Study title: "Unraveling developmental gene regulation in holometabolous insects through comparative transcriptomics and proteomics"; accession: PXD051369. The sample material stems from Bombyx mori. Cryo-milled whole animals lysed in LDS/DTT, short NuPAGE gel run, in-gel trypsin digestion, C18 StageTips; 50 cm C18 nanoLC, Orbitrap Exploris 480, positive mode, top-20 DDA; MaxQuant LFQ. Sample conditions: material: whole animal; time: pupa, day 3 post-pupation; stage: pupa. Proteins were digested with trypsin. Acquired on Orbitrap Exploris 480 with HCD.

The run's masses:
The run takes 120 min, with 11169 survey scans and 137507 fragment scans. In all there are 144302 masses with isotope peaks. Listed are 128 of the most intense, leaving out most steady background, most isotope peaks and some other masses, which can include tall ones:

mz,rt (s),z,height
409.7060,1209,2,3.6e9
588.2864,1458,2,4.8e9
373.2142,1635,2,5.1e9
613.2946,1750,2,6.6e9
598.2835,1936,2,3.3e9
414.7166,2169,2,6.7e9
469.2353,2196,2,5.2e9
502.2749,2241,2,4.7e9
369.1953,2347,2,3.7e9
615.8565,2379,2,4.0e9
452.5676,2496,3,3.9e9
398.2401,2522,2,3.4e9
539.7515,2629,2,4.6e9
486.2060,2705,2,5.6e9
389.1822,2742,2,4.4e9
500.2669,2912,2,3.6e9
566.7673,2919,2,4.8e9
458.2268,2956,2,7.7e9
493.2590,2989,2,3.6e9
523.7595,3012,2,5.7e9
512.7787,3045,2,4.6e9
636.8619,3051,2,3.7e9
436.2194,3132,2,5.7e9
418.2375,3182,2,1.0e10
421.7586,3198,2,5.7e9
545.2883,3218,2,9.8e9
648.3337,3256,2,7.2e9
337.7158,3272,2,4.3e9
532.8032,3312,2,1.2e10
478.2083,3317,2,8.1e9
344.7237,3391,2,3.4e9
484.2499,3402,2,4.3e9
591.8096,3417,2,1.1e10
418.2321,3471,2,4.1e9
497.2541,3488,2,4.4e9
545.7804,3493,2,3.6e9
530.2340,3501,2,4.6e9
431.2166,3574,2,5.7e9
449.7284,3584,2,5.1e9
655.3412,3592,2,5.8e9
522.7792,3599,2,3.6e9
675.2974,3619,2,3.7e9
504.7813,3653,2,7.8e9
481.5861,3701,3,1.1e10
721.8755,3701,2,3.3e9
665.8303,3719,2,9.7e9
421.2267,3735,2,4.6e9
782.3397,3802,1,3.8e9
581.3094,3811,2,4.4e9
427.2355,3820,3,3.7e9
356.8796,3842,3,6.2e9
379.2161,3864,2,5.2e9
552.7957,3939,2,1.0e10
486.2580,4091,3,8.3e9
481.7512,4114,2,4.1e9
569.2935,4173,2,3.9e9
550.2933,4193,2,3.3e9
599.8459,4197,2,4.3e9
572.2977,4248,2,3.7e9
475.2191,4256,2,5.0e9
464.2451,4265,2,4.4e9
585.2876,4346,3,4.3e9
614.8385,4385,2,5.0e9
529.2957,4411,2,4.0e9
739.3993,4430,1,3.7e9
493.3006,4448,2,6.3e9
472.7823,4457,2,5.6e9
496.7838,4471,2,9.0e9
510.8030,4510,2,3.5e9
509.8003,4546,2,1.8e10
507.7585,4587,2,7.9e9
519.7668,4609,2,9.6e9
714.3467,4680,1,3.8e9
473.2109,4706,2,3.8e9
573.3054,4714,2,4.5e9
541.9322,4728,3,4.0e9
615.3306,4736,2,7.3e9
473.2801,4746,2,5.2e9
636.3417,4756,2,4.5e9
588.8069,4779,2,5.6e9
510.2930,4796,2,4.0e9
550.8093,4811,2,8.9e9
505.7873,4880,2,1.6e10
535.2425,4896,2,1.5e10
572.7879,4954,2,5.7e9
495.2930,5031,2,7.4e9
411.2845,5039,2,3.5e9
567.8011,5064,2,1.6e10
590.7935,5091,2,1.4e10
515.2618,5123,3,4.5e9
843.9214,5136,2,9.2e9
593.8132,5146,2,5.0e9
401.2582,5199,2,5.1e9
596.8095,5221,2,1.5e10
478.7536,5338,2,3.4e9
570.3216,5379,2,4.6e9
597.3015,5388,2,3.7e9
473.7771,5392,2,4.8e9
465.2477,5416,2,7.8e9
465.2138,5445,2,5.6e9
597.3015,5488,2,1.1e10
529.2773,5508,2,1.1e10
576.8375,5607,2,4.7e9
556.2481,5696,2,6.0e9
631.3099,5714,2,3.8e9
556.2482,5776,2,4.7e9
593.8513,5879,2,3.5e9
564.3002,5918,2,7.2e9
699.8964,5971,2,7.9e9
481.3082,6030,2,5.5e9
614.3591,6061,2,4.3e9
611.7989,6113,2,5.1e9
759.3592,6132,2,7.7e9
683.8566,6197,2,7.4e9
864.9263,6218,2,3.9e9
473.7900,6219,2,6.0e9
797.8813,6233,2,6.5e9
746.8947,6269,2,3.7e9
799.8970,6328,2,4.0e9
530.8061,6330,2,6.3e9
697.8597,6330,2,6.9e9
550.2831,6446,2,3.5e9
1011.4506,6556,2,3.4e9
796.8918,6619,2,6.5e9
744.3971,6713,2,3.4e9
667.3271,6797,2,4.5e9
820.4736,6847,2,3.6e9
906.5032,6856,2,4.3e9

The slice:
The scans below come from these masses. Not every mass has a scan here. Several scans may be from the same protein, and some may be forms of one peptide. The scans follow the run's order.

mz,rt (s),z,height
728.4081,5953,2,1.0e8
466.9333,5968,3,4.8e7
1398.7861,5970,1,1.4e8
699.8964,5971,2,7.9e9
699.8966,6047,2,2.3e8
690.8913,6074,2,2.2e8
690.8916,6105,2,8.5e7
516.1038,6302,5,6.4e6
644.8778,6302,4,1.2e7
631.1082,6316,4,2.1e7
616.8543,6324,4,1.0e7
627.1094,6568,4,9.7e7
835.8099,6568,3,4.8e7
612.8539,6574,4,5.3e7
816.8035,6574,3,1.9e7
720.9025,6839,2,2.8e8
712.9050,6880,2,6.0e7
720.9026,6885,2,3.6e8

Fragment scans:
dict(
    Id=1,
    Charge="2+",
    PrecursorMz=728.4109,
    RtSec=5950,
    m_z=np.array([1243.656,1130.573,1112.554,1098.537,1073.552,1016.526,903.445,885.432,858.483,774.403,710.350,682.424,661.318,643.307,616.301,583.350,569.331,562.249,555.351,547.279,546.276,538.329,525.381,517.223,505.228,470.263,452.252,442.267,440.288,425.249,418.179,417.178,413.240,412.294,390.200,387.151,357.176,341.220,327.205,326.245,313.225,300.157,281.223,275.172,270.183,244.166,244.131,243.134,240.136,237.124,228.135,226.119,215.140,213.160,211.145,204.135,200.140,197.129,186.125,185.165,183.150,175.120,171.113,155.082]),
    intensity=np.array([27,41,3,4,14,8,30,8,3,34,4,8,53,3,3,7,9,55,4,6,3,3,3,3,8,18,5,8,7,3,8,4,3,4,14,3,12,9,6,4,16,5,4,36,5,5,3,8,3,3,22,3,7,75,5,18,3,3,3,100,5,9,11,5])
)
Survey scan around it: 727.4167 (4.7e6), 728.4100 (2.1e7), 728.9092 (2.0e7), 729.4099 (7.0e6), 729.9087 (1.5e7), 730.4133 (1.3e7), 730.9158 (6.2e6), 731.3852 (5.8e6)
What each peak is: none
Rank 1: no confident match

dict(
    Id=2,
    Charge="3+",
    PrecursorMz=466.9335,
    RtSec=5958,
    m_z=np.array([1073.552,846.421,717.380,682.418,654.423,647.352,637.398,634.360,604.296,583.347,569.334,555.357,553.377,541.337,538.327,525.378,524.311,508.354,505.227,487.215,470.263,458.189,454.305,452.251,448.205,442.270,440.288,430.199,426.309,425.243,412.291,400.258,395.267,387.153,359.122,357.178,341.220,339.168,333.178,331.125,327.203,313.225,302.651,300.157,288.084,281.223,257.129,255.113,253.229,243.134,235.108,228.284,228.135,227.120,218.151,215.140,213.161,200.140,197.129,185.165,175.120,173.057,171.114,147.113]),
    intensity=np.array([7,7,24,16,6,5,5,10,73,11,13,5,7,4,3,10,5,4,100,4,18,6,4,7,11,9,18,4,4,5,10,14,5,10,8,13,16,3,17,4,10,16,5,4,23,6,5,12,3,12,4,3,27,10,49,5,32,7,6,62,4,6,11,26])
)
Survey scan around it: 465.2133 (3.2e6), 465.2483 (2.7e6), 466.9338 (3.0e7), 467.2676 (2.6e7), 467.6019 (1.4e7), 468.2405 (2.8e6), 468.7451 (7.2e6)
What each peak is: y5 = 505.227; y6 = 604.296; a2 = 185.165; y2 = 218.151; b2 = 213.161; internal LGG = 228.135; y1 = 147.113; y7 = 717.380; internal GDD = 288.084; b5 = 440.288; y3 = 333.178; internal LGGL = 341.220; b7 = 682.418; internal GGLE = 357.178; internal LE = 243.134; internal LG = 171.114; y4 = 448.205; internal VLGG = 327.203; a5 = 412.291; a6 = 525.378; internal VGDD = 387.153; internal GDDA = 359.122; y2-H2O = 200.140; y8 = 846.421; b6 = 553.377; y11 = 1073.552; a7 = 654.423; internal GD = 173.057; internal LE-CO = 215.140; y6++ = 302.651; internal GLE = 300.157; y4-H2O = 430.199; y5-H2O = 487.215
Rank 1: LVLGGLEIVGDDAK [confident, 99%]
From: Sex-specific storage-protein 1 (SP1, P09179)

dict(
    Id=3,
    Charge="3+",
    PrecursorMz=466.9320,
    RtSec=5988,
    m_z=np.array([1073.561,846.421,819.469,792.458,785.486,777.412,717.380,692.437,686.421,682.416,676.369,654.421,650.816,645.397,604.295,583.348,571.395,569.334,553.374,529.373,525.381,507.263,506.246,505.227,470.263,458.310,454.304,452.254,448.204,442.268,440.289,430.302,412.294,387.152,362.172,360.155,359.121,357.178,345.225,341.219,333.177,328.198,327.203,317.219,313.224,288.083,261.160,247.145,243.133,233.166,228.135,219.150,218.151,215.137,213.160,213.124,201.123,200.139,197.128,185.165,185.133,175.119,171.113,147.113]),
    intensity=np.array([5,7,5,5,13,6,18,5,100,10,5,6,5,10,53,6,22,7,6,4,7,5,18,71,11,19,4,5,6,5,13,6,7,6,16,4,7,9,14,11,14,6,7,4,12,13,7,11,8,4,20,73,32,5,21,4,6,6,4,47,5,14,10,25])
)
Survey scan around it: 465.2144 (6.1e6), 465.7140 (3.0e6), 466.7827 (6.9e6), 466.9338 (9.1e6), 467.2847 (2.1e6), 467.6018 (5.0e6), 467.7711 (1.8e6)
Same precursor as scan 2. Recurring here: that scan's y2, y3, y4, y5, y6, y7, y8 and y11.
What each peak is: y5 = 505.227; y6 = 604.295; a2 = 185.165; y2 = 218.151; y1 = 147.113; b2 = 213.160; internal LGG = 228.135; y7 = 717.380; y3 = 333.177; internal GDD = 288.083; b5 = 440.289; internal LGGL = 341.219; b7 = 682.416; internal GGLE = 357.178; internal VLGG = 327.203; internal GDDA = 359.121; y8 = 846.421; a6 = 525.381; a5 = 412.294; y4 = 448.204; b6 = 553.374; y2-H2O = 200.139; y2-NH3 = 201.123; internal VGDD = 387.152; a7 = 654.421; y11 = 1073.561
Rank 1: LVLGGLEIVGDDAK [confident, 99%]
From: Sex-specific storage-protein 1 (SP1, P09179)
Apparently also in the isolation window: FVDILGLR (2+), giving y1 = 175.119; b2 = 247.145; y3 = 345.225; b3 = 362.172; y4 = 458.310; y5 = 571.395; y6 = 686.421; y7 = 785.486

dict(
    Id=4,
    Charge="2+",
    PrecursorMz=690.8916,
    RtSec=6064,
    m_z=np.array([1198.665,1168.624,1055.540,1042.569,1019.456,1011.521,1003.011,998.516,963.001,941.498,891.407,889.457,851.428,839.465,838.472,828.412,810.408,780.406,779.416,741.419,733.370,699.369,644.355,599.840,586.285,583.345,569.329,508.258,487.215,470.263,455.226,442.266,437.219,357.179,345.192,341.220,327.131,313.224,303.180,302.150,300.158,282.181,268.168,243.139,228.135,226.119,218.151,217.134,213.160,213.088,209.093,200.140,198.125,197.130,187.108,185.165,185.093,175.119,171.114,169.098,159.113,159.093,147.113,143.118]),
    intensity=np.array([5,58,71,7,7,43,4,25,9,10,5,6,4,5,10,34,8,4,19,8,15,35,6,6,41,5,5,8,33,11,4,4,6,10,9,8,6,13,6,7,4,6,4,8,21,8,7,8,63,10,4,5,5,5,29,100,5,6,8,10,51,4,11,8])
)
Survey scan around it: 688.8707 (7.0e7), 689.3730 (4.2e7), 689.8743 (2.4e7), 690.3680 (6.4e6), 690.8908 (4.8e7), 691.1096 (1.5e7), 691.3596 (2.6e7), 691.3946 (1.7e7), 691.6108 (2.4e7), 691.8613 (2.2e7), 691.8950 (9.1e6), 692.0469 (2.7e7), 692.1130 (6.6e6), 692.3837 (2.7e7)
Compared with scan 3, the neutral mass is about 18.01 Da lighter. Recurring here: that scan's b2, y1 and y2. Shifted by that mass: that scan's y5 to 487.215, y6 to 586.285, y7 to 699.369, y8 to 828.412, y11 to 1055.540.
What each peak is: a2 = 185.165; y11 = 1055.540; b2 = 213.160; y12 = 1168.624; y6 = 586.285; y7 = 699.369; y8 = 828.412; y5 = 487.215; y10 = 998.516; internal LGG = 228.135; y1 = 147.113; internal GGLE = 357.179; y9 = 941.498; internal LG = 171.114; internal LGGL = 341.220; internal LG-CO = 143.118; y8-H2O = 810.408; y2 = 218.151; y2-H2O = 200.140; internal GLE = 300.158
Rank 1: LVLGGLEIVGD[-18.0106]DAK [possible, 50%]; alternatively LVLGGLEIVGDD[-18.0106]AK [possible, 40%]
The doubt is over which residue is modified.
From: Sex-specific storage-protein 1 (SP1, P09179)

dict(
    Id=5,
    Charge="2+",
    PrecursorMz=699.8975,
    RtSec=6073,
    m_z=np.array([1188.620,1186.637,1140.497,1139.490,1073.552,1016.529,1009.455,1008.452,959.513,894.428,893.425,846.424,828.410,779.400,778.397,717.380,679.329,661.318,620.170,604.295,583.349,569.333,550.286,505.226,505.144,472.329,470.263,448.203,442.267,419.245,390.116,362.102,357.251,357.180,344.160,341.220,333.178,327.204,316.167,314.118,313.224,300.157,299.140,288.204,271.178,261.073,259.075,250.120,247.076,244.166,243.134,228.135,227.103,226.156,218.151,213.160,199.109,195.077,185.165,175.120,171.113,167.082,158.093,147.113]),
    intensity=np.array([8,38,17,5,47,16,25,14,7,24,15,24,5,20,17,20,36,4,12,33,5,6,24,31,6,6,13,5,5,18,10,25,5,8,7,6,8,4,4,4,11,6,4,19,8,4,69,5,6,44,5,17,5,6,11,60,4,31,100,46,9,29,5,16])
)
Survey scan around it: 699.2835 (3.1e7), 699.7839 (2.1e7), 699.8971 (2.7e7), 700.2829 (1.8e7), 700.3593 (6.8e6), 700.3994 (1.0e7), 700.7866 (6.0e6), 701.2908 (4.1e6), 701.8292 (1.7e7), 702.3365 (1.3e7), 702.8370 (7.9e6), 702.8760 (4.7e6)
The same neutral mass as scan 2, in a different charge state, but 2 min later. The peaks in common include scan 2's y2, y3, y4, y5, y6, y7, y8 and y11.
What each peak is: a2 = 185.165; b2 = 213.160; y11 = 1073.552; y12 = 1186.637; y6 = 604.295; y5 = 505.226; y8 = 846.424; y7 = 717.380; internal LGG = 228.135; y1 = 147.113; y10 = 1016.529; y2 = 218.151; internal GGLE = 357.180; y3 = 333.178; y9 = 959.513; internal LGGL = 341.220; internal GLE = 300.157; y8-H2O = 828.410; y4 = 448.203; internal VLGG = 327.204
Rank 1: LVLGGLEIVGDDAK [confident, 99%]
From: Sex-specific storage-protein 1 (SP1, P09179)

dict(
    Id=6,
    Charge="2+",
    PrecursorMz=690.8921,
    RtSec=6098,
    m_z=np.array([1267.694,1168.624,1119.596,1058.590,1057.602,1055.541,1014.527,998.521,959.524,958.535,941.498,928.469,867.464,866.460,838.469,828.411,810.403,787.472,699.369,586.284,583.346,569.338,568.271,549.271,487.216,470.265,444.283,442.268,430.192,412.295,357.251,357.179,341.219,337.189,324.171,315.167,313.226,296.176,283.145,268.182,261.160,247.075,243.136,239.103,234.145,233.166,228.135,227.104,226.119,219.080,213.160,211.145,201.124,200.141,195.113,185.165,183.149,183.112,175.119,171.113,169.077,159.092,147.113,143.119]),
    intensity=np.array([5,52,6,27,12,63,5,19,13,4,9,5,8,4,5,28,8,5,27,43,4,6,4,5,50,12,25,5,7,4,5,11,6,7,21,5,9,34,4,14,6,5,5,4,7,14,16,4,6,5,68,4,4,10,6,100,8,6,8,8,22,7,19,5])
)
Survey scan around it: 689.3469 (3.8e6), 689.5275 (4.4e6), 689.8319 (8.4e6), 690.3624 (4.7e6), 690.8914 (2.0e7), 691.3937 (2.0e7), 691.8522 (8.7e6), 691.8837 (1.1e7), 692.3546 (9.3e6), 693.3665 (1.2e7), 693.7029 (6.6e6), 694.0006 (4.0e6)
Relative to scan 3, the neutral mass is about 18.00 Da lighter. Recurring here: scan 3's b2 and y1. Moved by the same mass: that scan's y3 to 315.167, y4 to 430.192, y5 to 487.216, y6 to 586.284, y7 to 699.369.
What each peak is: a2 = 185.165; b2 = 213.160; y11 = 1055.541; y12 = 1168.624; y5 = 487.216; y6 = 586.284; y8 = 828.411; y7 = 699.369; y10 = 998.521; y1 = 147.113; internal LGG = 228.135; internal GGLE = 357.179; y2-H2O = 200.141; y9 = 941.498; internal LG = 171.113; y8-H2O = 810.403; y4 = 430.192; internal LGGL = 341.219; y3 = 315.167; internal LE = 243.136; internal LG-CO = 143.119; y13 = 1267.694; y6-H2O = 568.271; y2-NH3 = 201.124
Rank 1: LVLGGLEIVGDD[-18.0106]AK [likely, 75%]; alternatively LVLGGLEIVGD[-18.0106]DAK [unlikely, 10%]; alternatively none of these [unlikely, 15%]
The doubt is over which residue is modified.
From: Sex-specific storage-protein 1 (SP1, P09179)

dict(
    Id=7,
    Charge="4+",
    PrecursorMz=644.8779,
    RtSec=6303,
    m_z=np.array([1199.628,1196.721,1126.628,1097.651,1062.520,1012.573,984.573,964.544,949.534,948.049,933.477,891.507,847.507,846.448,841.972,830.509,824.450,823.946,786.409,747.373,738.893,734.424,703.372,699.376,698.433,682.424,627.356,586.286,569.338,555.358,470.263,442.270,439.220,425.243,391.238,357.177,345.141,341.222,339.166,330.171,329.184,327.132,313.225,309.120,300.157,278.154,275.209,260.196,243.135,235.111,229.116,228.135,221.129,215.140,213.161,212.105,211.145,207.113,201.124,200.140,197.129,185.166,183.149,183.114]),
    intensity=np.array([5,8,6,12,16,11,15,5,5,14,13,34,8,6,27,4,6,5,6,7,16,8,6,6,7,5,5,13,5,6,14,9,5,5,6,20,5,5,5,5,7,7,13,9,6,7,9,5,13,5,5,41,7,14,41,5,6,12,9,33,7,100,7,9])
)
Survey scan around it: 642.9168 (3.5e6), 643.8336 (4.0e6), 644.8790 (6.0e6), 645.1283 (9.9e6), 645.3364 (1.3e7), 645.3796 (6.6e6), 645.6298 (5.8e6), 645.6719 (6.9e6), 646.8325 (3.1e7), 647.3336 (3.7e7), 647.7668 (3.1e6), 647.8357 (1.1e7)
Compared with scan 2, this peptide measures about 1177.70 Da heavier. Shared peaks include scan 2's b2 and b7. Moved by the same mass, divided by the ion's charge: scan 2's y6++ to 891.507 (y16++ here).
What each peak is: a2 = 185.166; b2 = 213.161; internal NL = 228.135; y16++ = 891.507; internal AK = 200.140; y15++ = 841.972; internal GGLE = 357.177; y8 = 984.573; y17++ = 948.049; internal LT = 215.140; internal LE = 243.135; y9 = 1097.651; y18++ = 1012.573; y2 = 275.209; internal LTNL = 442.270; y7 = 847.507; y6 = 734.424; y10 = 1196.721; internal LT-H2O = 197.129; y12++ = 698.433; internal LTN = 329.184; internal GLE = 300.157; internal LGGL = 341.222; b7 = 682.424
Rank 1: LVLGGLEIVGDDAKVIHLTNLMKK [confident, 99%]
From: Sex-specific storage-protein 1 (SP1, P09179)

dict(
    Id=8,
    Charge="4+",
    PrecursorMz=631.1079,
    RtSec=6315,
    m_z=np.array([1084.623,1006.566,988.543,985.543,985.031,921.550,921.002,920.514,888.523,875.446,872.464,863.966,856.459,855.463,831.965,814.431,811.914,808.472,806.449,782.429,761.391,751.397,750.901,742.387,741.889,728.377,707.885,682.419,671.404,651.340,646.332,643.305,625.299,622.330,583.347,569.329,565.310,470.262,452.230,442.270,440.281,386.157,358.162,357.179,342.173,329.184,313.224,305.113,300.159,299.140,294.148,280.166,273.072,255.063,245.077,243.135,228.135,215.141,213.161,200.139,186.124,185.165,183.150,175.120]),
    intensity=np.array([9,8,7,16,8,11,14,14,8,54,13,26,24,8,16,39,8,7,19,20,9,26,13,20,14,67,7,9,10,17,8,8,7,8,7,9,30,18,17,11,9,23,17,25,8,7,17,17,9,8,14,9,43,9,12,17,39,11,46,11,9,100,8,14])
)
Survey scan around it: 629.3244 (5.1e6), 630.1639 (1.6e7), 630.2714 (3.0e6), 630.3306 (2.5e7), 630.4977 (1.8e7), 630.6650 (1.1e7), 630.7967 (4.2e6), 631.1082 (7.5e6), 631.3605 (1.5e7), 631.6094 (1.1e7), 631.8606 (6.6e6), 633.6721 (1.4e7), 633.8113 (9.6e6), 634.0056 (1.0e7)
Against scan 7, the neutral mass is about 55.08 Da lighter. Shared peaks include scan 7's b2 and b7. Shifted by that mass, divided by the ion's charge: scan 7's y15++ to 814.431 (y14++ here), y16++ to 863.966 (y15++ here), y17++ to 920.514 (y16++ here), y18++ to 985.031 (y17++ here).
What each peak is: a2 = 185.165; b2 = 213.161; y14++ = 814.431; internal LGG = 228.135; y15++ = 863.966; internal GGLE = 357.179; y14-CH4SO++ = 782.429; y8 = 985.543; y15-CH4SO++ = 831.965; y16++ = 920.514; y2 = 294.148; y7 = 872.464; y8-CH4SO = 921.550; internal LTNL = 442.270; internal GLE = 300.159; b5 = 440.281; b7 = 682.419; y9 = 1084.623; y15-NH3++ = 855.463; y5 = 622.330; y17++ = 985.031; y8+++ = 329.184; y7-CH4SO = 808.472
Rank 1: LVLGGLEIVGDDAK[+57.0215]VIHLTNLM[+15.9949]K [possible, 60%]; alternatively LVLGGLEIVGD[+57.0215]DAKVIHLTNLM[+15.9949]K [unlikely, 5%]; alternatively LVLGGLEIVGDD[+57.0215]AKVIHLTNLM[+15.9949]K [unlikely, 5%]; alternatively none of these [unlikely, 30%]
The doubt is over which residue is modified.
From: Sex-specific storage-protein 1 (SP1, P09179), if the peptide is right

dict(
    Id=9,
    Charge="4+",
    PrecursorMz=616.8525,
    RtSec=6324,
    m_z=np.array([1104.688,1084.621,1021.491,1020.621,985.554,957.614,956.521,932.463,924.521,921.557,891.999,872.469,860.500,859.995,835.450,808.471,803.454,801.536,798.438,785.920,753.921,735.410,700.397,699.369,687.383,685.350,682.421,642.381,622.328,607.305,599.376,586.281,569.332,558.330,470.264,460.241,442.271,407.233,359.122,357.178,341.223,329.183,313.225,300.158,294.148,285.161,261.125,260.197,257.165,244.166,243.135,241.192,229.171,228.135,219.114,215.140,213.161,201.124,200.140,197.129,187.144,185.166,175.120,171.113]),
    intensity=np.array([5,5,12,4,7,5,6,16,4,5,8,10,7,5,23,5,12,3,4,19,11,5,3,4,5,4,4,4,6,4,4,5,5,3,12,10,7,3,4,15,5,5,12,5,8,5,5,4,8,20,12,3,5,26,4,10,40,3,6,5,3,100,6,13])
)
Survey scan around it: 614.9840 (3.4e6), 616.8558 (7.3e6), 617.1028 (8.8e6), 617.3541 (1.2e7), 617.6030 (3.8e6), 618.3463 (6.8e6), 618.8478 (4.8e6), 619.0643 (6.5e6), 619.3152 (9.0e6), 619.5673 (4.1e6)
Compared with scan 7, the neutral mass is about 112.10 Da lighter. Shared peaks include that scan's b2 and b7. Moved by the same mass: that scan's y6 to 622.328 (y5 here), y7 to 735.410 (y6 here), y8 to 872.469 (y7 here), y9 to 985.554 (y8 here), y10 to 1084.621 (y9 here).
What each peak is: a2 = 185.166; b2 = 213.161; internal NL = 228.135; y15++ = 835.450; y14++ = 785.920; internal GGLE = 357.178; internal LG = 171.113; y15-CH4SO++ = 803.454; internal LE = 243.135; y14-CH4SO++ = 753.921; internal LT = 215.140; y7 = 872.469; y16++ = 891.999; y2 = 294.148; y8 = 985.554; internal LTNL = 442.271; y16-CH4SO++ isotope = 860.500; y5 = 622.328; y17++ = 956.521; internal AK = 200.140; y6 = 735.410; y16-CH4SO++ = 859.995; y7-CH4SO = 808.471; internal GLE = 300.158; y9 = 1084.621; internal LT-H2O = 197.129; y8-CH4SO = 921.557; internal LGGL = 341.223; internal LTN = 329.183; y17-CH4SO++ = 924.521; y9-CH4SO = 1020.621; b7 = 682.421; internal GDDA = 359.122; y11++ = 642.381; y5-CH4SO = 558.330; y3 = 407.233; internal LT-CO = 187.144
Rank 1: LVLGGLEIVGDDAKVIHLTNLM[+15.9949]K [confident, 99%]
From: Sex-specific storage-protein 1 (SP1, P09179)

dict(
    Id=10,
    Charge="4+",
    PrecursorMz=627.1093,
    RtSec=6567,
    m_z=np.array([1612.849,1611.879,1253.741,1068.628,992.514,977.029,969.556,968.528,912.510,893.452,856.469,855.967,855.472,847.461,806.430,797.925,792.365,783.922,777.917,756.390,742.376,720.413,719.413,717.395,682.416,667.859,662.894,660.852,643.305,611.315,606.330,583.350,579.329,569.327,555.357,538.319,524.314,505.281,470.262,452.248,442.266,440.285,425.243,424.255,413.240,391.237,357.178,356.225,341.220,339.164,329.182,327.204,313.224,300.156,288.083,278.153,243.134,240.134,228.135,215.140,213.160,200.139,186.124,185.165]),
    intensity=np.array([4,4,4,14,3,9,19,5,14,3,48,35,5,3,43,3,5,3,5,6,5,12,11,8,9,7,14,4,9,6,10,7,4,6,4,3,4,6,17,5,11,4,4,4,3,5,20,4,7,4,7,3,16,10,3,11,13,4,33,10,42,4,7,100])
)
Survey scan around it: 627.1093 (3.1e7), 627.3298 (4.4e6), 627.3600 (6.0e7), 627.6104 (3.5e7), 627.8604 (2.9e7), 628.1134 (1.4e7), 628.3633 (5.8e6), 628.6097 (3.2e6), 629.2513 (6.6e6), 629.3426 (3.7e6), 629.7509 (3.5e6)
Against scan 9, the neutral mass is about 41.03 Da heavier. The peaks in common include scan 9's b2 and b7. Shifted by that mass, divided by the ion's charge: that scan's y11++ to 662.894, y14++ to 806.430, y15++ to 855.967, y16++ to 912.510, y17++ to 977.029.
What each peak is: a2 = 185.165; y7 = 856.469; y14++ = 806.430; b2 = 213.160; y15++ = 855.967; internal NL = 228.135; internal GGLE = 357.178; y8 = 969.556; y9 = 1068.628; y16++ = 912.510; y11++ = 662.894; internal LE = 243.134; y12++ = 720.413; y6 = 719.413; y2 = 278.153; y11+++ = 442.266; y5 = 606.330; internal GLE = 300.156; internal LT = 215.140; b7 = 682.416; y17++ = 977.029; internal LTN = 329.182; internal LGGL = 341.220; y4 = 505.281; y13++ = 777.917; y3 = 391.237; y10 = 1253.741; internal NL-CO = 200.139; b5 = 440.285; internal VLGG = 327.204; y15-NH3++ = 847.461; y14-NH3++ = 797.925; internal GDD = 288.083; internal GLEI = 413.240
Rank 1: LVLGGLEIVGDDAK[+57.0215]VIHLTNLMK [probable, 90%]
From: Sex-specific storage-protein 1 (SP1, P09179)

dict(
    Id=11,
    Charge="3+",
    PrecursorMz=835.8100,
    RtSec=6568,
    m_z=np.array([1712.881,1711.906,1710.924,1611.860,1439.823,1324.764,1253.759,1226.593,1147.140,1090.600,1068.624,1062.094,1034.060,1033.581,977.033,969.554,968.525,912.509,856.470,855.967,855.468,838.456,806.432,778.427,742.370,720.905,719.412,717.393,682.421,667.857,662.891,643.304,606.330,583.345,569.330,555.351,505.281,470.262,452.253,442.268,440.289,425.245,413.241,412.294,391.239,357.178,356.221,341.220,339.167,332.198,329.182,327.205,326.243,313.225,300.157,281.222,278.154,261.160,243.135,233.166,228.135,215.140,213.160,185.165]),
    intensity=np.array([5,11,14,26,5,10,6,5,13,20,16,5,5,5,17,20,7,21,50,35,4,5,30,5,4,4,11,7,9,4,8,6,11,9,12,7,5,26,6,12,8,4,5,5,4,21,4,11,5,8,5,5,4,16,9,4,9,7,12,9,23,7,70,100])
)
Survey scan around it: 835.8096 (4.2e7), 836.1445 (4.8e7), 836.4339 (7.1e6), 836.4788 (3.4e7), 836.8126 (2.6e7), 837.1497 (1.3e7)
The same neutral mass as scan 10, in a different charge state and at about the same time. Recurring here: scan 10's y8, y9, y10, y11++, y14++, y15++, y16++ and y17++.
What each peak is: a2 = 185.165; b2 = 213.160; y7 = 856.470; y15++ = 855.967; y14++ = 806.432; y14 = 1611.860; internal NL = 228.135; y16++ = 912.509; internal GGLE = 357.178; y8 = 969.554; y20++ = 1090.600; y17++ = 977.033; y9 = 1068.624; y15 = 1710.924; y21++ = 1147.140; internal LTNL = 442.268; internal LE = 243.135; internal LGGL = 341.220; y6 = 719.412; y5 = 606.330; y11 = 1324.764; y2 = 278.154; b7 = 682.421; internal GLE = 300.157; y11++ = 662.891; b5 = 440.289; y17-NH3++ = 968.525; internal LT = 215.140; y10 = 1253.759; y12 = 1439.823; y4 = 505.281; internal LTN = 329.182; internal VLGG = 327.205; y18++ = 1033.581; y19++ = 1062.094; a5 = 412.294; y7-H2O = 838.456; internal GLEI = 413.241; internal LEI = 356.221; y3 = 391.239; b3 = 326.243
Rank 1: LVLGGLEIVGDDAK[+57.0215]VIHLTNLMK [probable, 90%]
From: Sex-specific storage-protein 1 (SP1, P09179)

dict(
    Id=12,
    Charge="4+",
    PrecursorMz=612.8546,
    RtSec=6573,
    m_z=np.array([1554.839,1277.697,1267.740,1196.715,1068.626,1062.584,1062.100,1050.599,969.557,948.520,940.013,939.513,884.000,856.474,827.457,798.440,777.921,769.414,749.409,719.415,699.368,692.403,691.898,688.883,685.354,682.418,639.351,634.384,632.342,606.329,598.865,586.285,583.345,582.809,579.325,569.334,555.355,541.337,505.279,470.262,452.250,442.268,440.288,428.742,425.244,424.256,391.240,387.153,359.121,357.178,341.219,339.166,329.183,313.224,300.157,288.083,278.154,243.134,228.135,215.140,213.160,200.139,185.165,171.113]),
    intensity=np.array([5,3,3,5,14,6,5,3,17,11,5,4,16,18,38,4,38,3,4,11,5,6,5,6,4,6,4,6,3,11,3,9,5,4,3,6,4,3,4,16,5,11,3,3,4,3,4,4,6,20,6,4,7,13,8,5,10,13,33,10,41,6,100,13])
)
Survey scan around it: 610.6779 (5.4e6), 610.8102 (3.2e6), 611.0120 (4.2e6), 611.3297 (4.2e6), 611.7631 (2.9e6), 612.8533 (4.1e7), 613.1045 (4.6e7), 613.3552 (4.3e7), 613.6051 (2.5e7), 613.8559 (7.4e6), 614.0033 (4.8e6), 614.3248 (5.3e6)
Against scan 10, the neutral mass is about 57.02 Da lighter. Recurring here: scan 10's y2, y3, y4, y5, y6, y7, y8 and y9. Moved by the same mass, divided by the ion's charge: that scan's y10 to 1196.715, y11++ to 634.384, y12++ to 691.898, y13++ to 749.409, y14++ to 777.921.
What each peak is: a2 = 185.165; b2 = 213.160; y14++ = 777.921; y15++ = 827.457; internal NL = 228.135; internal GGLE = 357.178; y7 = 856.474; y8 = 969.557; y16++ = 884.000; y9 = 1068.626; internal LG = 171.113; internal LE = 243.134; y17++ = 948.520; internal LTNL = 442.268; y5 = 606.329; y6 = 719.415; y2 = 278.154; internal LT = 215.140; internal GLE = 300.157; internal LTN = 329.183; b7 = 682.418; y11++ = 634.384; internal GDDA = 359.121; internal LGGL = 341.219; y12++ isotope = 692.403; internal AK = 200.139; y12++ = 691.898; y10 = 1196.715; y17-NH3++ = 940.013; y14 = 1554.839; internal GDD = 288.083; y3 = 391.240; y4 = 505.279; internal VGDD = 387.153; y13++ = 749.409; y17-H2O++ = 939.513; y10++ = 598.865; y7++ = 428.742; y14-NH3++ = 769.414; b5 = 440.288
Rank 1: LVLGGLEIVGDDAKVIHLTNLMK [confident, 99%]
From: Sex-specific storage-protein 1 (SP1, P09179)

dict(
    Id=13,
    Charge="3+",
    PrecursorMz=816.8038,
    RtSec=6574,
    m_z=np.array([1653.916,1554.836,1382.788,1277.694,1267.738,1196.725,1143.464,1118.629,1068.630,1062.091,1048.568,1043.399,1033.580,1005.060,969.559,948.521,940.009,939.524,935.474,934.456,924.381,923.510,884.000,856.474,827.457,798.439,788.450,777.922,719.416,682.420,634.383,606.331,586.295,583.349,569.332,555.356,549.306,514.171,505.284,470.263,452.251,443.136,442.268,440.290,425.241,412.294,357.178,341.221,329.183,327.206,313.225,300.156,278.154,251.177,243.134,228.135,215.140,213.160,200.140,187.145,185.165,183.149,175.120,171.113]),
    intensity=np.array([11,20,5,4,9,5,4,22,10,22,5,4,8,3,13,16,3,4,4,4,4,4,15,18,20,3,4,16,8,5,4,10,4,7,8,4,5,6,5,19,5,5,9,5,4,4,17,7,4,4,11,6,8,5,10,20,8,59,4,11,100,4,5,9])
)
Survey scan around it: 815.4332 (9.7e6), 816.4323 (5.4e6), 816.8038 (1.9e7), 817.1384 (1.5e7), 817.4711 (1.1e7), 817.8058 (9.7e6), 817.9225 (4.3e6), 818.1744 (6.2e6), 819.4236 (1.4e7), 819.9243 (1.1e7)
The same neutral mass as scan 12, at another charge and at about the same time. Shared peaks include scan 12's y9, y10, y11++, y14, y14++, y15++, y16++ and y17++.
What each peak is: a2 = 185.165; b2 = 213.160; y20++ = 1062.091; y21++ = 1118.629; y15++ = 827.457; internal NL = 228.135; y14 = 1554.836; y7 = 856.474; internal GGLE = 357.178; y14++ = 777.922; y17++ = 948.521; y16++ = 884.000; y8 = 969.559; y15 = 1653.916; internal LT-CO = 187.145; internal LE = 243.134; y9 = 1068.630; y5 = 606.331; internal LTNL = 442.268; internal LG = 171.113; internal LT = 215.140; y6 = 719.416; y19++ = 1033.580; y2 = 278.154; internal LGGL = 341.221; internal GLE = 300.156; b7 = 682.420; y12 = 1382.788; y10 = 1196.725; b5 = 440.290; y4 = 505.284; internal LTN = 329.183; internal VLGG = 327.206; y11++ = 634.383; a5 = 412.294; b16-NH3++ = 788.450; internal AK = 200.140; y17-H2O++ = 939.524; y17-NH3++ = 940.009; y18++ = 1005.060
Rank 1: LVLGGLEIVGDDAKVIHLTNLMK [confident, 99%]
From: Sex-specific storage-protein 1 (SP1, P09179)

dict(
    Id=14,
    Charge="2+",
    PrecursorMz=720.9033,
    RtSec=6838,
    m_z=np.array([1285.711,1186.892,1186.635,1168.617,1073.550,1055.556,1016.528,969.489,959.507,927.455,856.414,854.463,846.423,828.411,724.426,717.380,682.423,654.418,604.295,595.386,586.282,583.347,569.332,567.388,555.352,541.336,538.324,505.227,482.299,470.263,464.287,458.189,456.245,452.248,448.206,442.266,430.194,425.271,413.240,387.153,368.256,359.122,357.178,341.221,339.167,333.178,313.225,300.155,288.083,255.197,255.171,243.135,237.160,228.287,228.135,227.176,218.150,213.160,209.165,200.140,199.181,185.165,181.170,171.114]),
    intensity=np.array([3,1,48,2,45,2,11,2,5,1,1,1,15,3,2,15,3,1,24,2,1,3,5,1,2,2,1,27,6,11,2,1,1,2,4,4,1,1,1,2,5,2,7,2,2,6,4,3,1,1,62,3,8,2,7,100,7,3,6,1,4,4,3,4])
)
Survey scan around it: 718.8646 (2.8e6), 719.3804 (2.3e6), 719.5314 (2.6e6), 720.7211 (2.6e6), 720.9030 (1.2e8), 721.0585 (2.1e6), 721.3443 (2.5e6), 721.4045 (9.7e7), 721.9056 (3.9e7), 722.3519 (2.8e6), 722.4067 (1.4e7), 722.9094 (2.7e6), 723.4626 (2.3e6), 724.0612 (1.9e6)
Relative to scan 5, the neutral mass is about 42.01 Da heavier. The peaks in common include that scan's y5, y6, y7, y8, y9, y10, y11 and y12. Shifted by that mass: scan 5's b2 to 255.171.
What each peak is: a2 = 227.176; b2 = 255.171; y12 = 1186.635; y11 = 1073.550; y5 = 505.227; y6 = 604.295; y7 = 717.380; y8 = 846.423; y10 = 1016.528; b2-H2O = 237.160; internal LGG = 228.135; y2 = 218.150; internal GGLE = 357.178; b5 = 482.299; y3 = 333.178; y9 = 959.507; b3 = 368.256; internal LG = 171.114; y4 = 448.206; internal VL-CO = 185.165; y13 = 1285.711; y8-H2O = 828.411; internal VL = 213.160; internal LE = 243.135; internal GLE = 300.155; b7 = 724.426; b6 = 595.386; internal LGGL = 341.221; y12-H2O = 1168.617; internal VGDD = 387.153; internal GDDA = 359.122; b5-H2O = 464.287; y6-H2O = 586.282; internal GDD = 288.083; y4-H2O = 430.194; a6 = 567.388; internal GLEI = 413.240; y2-H2O = 200.140
Rank 1: [+42.0106]-LVLGGLEIVGDDAK [likely, 80%]; alternatively none of these [unlikely, 20%]
From: Sex-specific storage-protein 1 (SP1, P09179), if the peptide is right

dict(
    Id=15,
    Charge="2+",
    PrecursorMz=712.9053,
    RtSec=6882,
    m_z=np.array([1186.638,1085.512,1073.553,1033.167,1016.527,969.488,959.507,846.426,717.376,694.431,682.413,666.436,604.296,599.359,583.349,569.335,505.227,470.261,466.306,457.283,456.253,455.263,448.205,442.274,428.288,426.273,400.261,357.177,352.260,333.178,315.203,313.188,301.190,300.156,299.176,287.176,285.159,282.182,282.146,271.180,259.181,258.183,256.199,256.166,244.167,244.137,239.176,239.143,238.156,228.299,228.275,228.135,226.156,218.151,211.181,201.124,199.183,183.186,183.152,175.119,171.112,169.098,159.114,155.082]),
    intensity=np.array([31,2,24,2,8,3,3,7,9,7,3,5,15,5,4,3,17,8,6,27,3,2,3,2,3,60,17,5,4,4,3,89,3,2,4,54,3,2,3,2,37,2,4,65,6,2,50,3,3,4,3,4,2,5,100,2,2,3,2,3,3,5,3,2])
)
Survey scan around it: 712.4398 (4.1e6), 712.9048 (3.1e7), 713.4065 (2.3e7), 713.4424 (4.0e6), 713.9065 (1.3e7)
Relative to scan 5, this peptide measures about 26.02 Da heavier. Recurring here: scan 5's y5, y6, y7, y8, y9, y10, y11 and y12. Moved by the same mass: that scan's b2 to 239.176.
What each peak is: a2 = 211.181; b2 = 239.176; y12 = 1186.638; y11 = 1073.553; y5 = 505.227; y6 = 604.296; y7 = 717.376; y10 = 1016.527; y8 = 846.426; b5 = 466.306; y2 = 218.151; internal GGLE = 357.177; internal LGG = 228.135; b3 = 352.260; y3 = 333.178; y9 = 959.507; internal GLE-H2O = 282.146; y4 = 448.205; y2-NH3 = 201.124; internal GLE = 300.156
Rank 1: [+26.0157]-LVLGGLEIVGDDAK [probable, 85%]; alternatively none of these [unlikely, 15%]
From: Sex-specific storage-protein 1 (SP1, P09179)

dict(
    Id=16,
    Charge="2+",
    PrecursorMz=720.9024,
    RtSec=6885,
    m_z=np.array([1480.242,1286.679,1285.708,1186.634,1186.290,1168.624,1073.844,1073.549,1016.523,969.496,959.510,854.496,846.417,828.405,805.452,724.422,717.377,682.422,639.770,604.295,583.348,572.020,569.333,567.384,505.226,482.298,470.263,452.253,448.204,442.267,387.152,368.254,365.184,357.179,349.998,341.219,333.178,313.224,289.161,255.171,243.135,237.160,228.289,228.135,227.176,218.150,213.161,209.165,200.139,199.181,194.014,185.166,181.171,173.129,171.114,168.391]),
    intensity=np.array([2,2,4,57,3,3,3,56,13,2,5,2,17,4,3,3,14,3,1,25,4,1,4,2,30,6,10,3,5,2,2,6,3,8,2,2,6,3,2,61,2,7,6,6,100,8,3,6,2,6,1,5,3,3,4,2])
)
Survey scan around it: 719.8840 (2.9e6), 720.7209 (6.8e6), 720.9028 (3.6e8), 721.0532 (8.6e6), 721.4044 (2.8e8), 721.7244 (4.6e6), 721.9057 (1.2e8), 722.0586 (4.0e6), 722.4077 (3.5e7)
Compared with scan 5, the neutral mass is about 42.01 Da heavier. Shared peaks include that scan's y5, y6, y7, y8, y9, y10, y11 and y12. Moved by the same mass: scan 5's b2 to 255.171.
What each peak is: a2 = 227.176; b2 = 255.171; y12 = 1186.634; y11 = 1073.549; y5 = 505.226; y6 = 604.295; y8 = 846.417; y7 = 717.377; y10 = 1016.523; y2 = 218.150; internal GGLE = 357.179; b2-H2O = 237.160; b5 = 482.298; b3 = 368.254; y3 = 333.178; internal LGG = 228.135; y9 = 959.510; internal VL-CO = 185.166; y4 = 448.204; y8-H2O = 828.405; y13 = 1285.708; internal LG = 171.114; y12-H2O = 1168.624; internal VL = 213.161; b7 = 724.422; internal LGGL = 341.219; y2-H2O = 200.139; internal LE = 243.135; internal VGDD = 387.152
Rank 1: [+42.0106]-LVLGGLEIVGDDAK [likely, 80%]; alternatively none of these [unlikely, 20%]
From: Sex-specific storage-protein 1 (SP1, P09179), if the peptide is right

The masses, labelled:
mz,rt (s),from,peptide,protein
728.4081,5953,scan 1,unknown,-
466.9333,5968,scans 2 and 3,LVLGGLEIVGDDAK,SP1
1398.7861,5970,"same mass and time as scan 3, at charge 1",LVLGGLEIVGDDAK,SP1
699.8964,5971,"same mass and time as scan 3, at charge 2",LVLGGLEIVGDDAK,SP1
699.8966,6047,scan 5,LVLGGLEIVGDDAK,SP1
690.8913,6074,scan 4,LVLGGLEIVGD[-18.0106]DAK (site uncertain),SP1
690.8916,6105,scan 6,LVLGGLEIVGDD[-18.0106]AK (site uncertain),SP1
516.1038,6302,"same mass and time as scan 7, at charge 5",LVLGGLEIVGDDAKVIHLTNLMKK,SP1
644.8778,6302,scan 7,LVLGGLEIVGDDAKVIHLTNLMKK,SP1
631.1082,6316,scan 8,LVLGGLEIVGDDAK[+57.0215]VIHLTNLM[+15.9949]K (uncertain),"SP1, if the peptide is right"
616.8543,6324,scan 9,LVLGGLEIVGDDAKVIHLTNLM[+15.9949]K,SP1
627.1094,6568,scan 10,LVLGGLEIVGDDAK[+57.0215]VIHLTNLMK,SP1
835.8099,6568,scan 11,LVLGGLEIVGDDAK[+57.0215]VIHLTNLMK,SP1
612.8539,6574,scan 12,LVLGGLEIVGDDAKVIHLTNLMK,SP1
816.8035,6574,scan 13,LVLGGLEIVGDDAKVIHLTNLMK,SP1
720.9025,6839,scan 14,[+42.0106]-LVLGGLEIVGDDAK (uncertain),"SP1, if the peptide is right"
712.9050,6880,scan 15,[+26.0157]-LVLGGLEIVGDDAK,SP1
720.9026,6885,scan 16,[+42.0106]-LVLGGLEIVGDDAK (uncertain),"SP1, if the peptide is right"

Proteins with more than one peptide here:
- Scans 2, 3, 4, 5, 6, 7, 9, 10, 11, 12, 13 and 15: 3 peptides of Sex-specific storage-protein 1 (SP1, P09179). These scans cover residues 375-398 of its 747 residues. Scans 8, 14 and 16 may belong here too.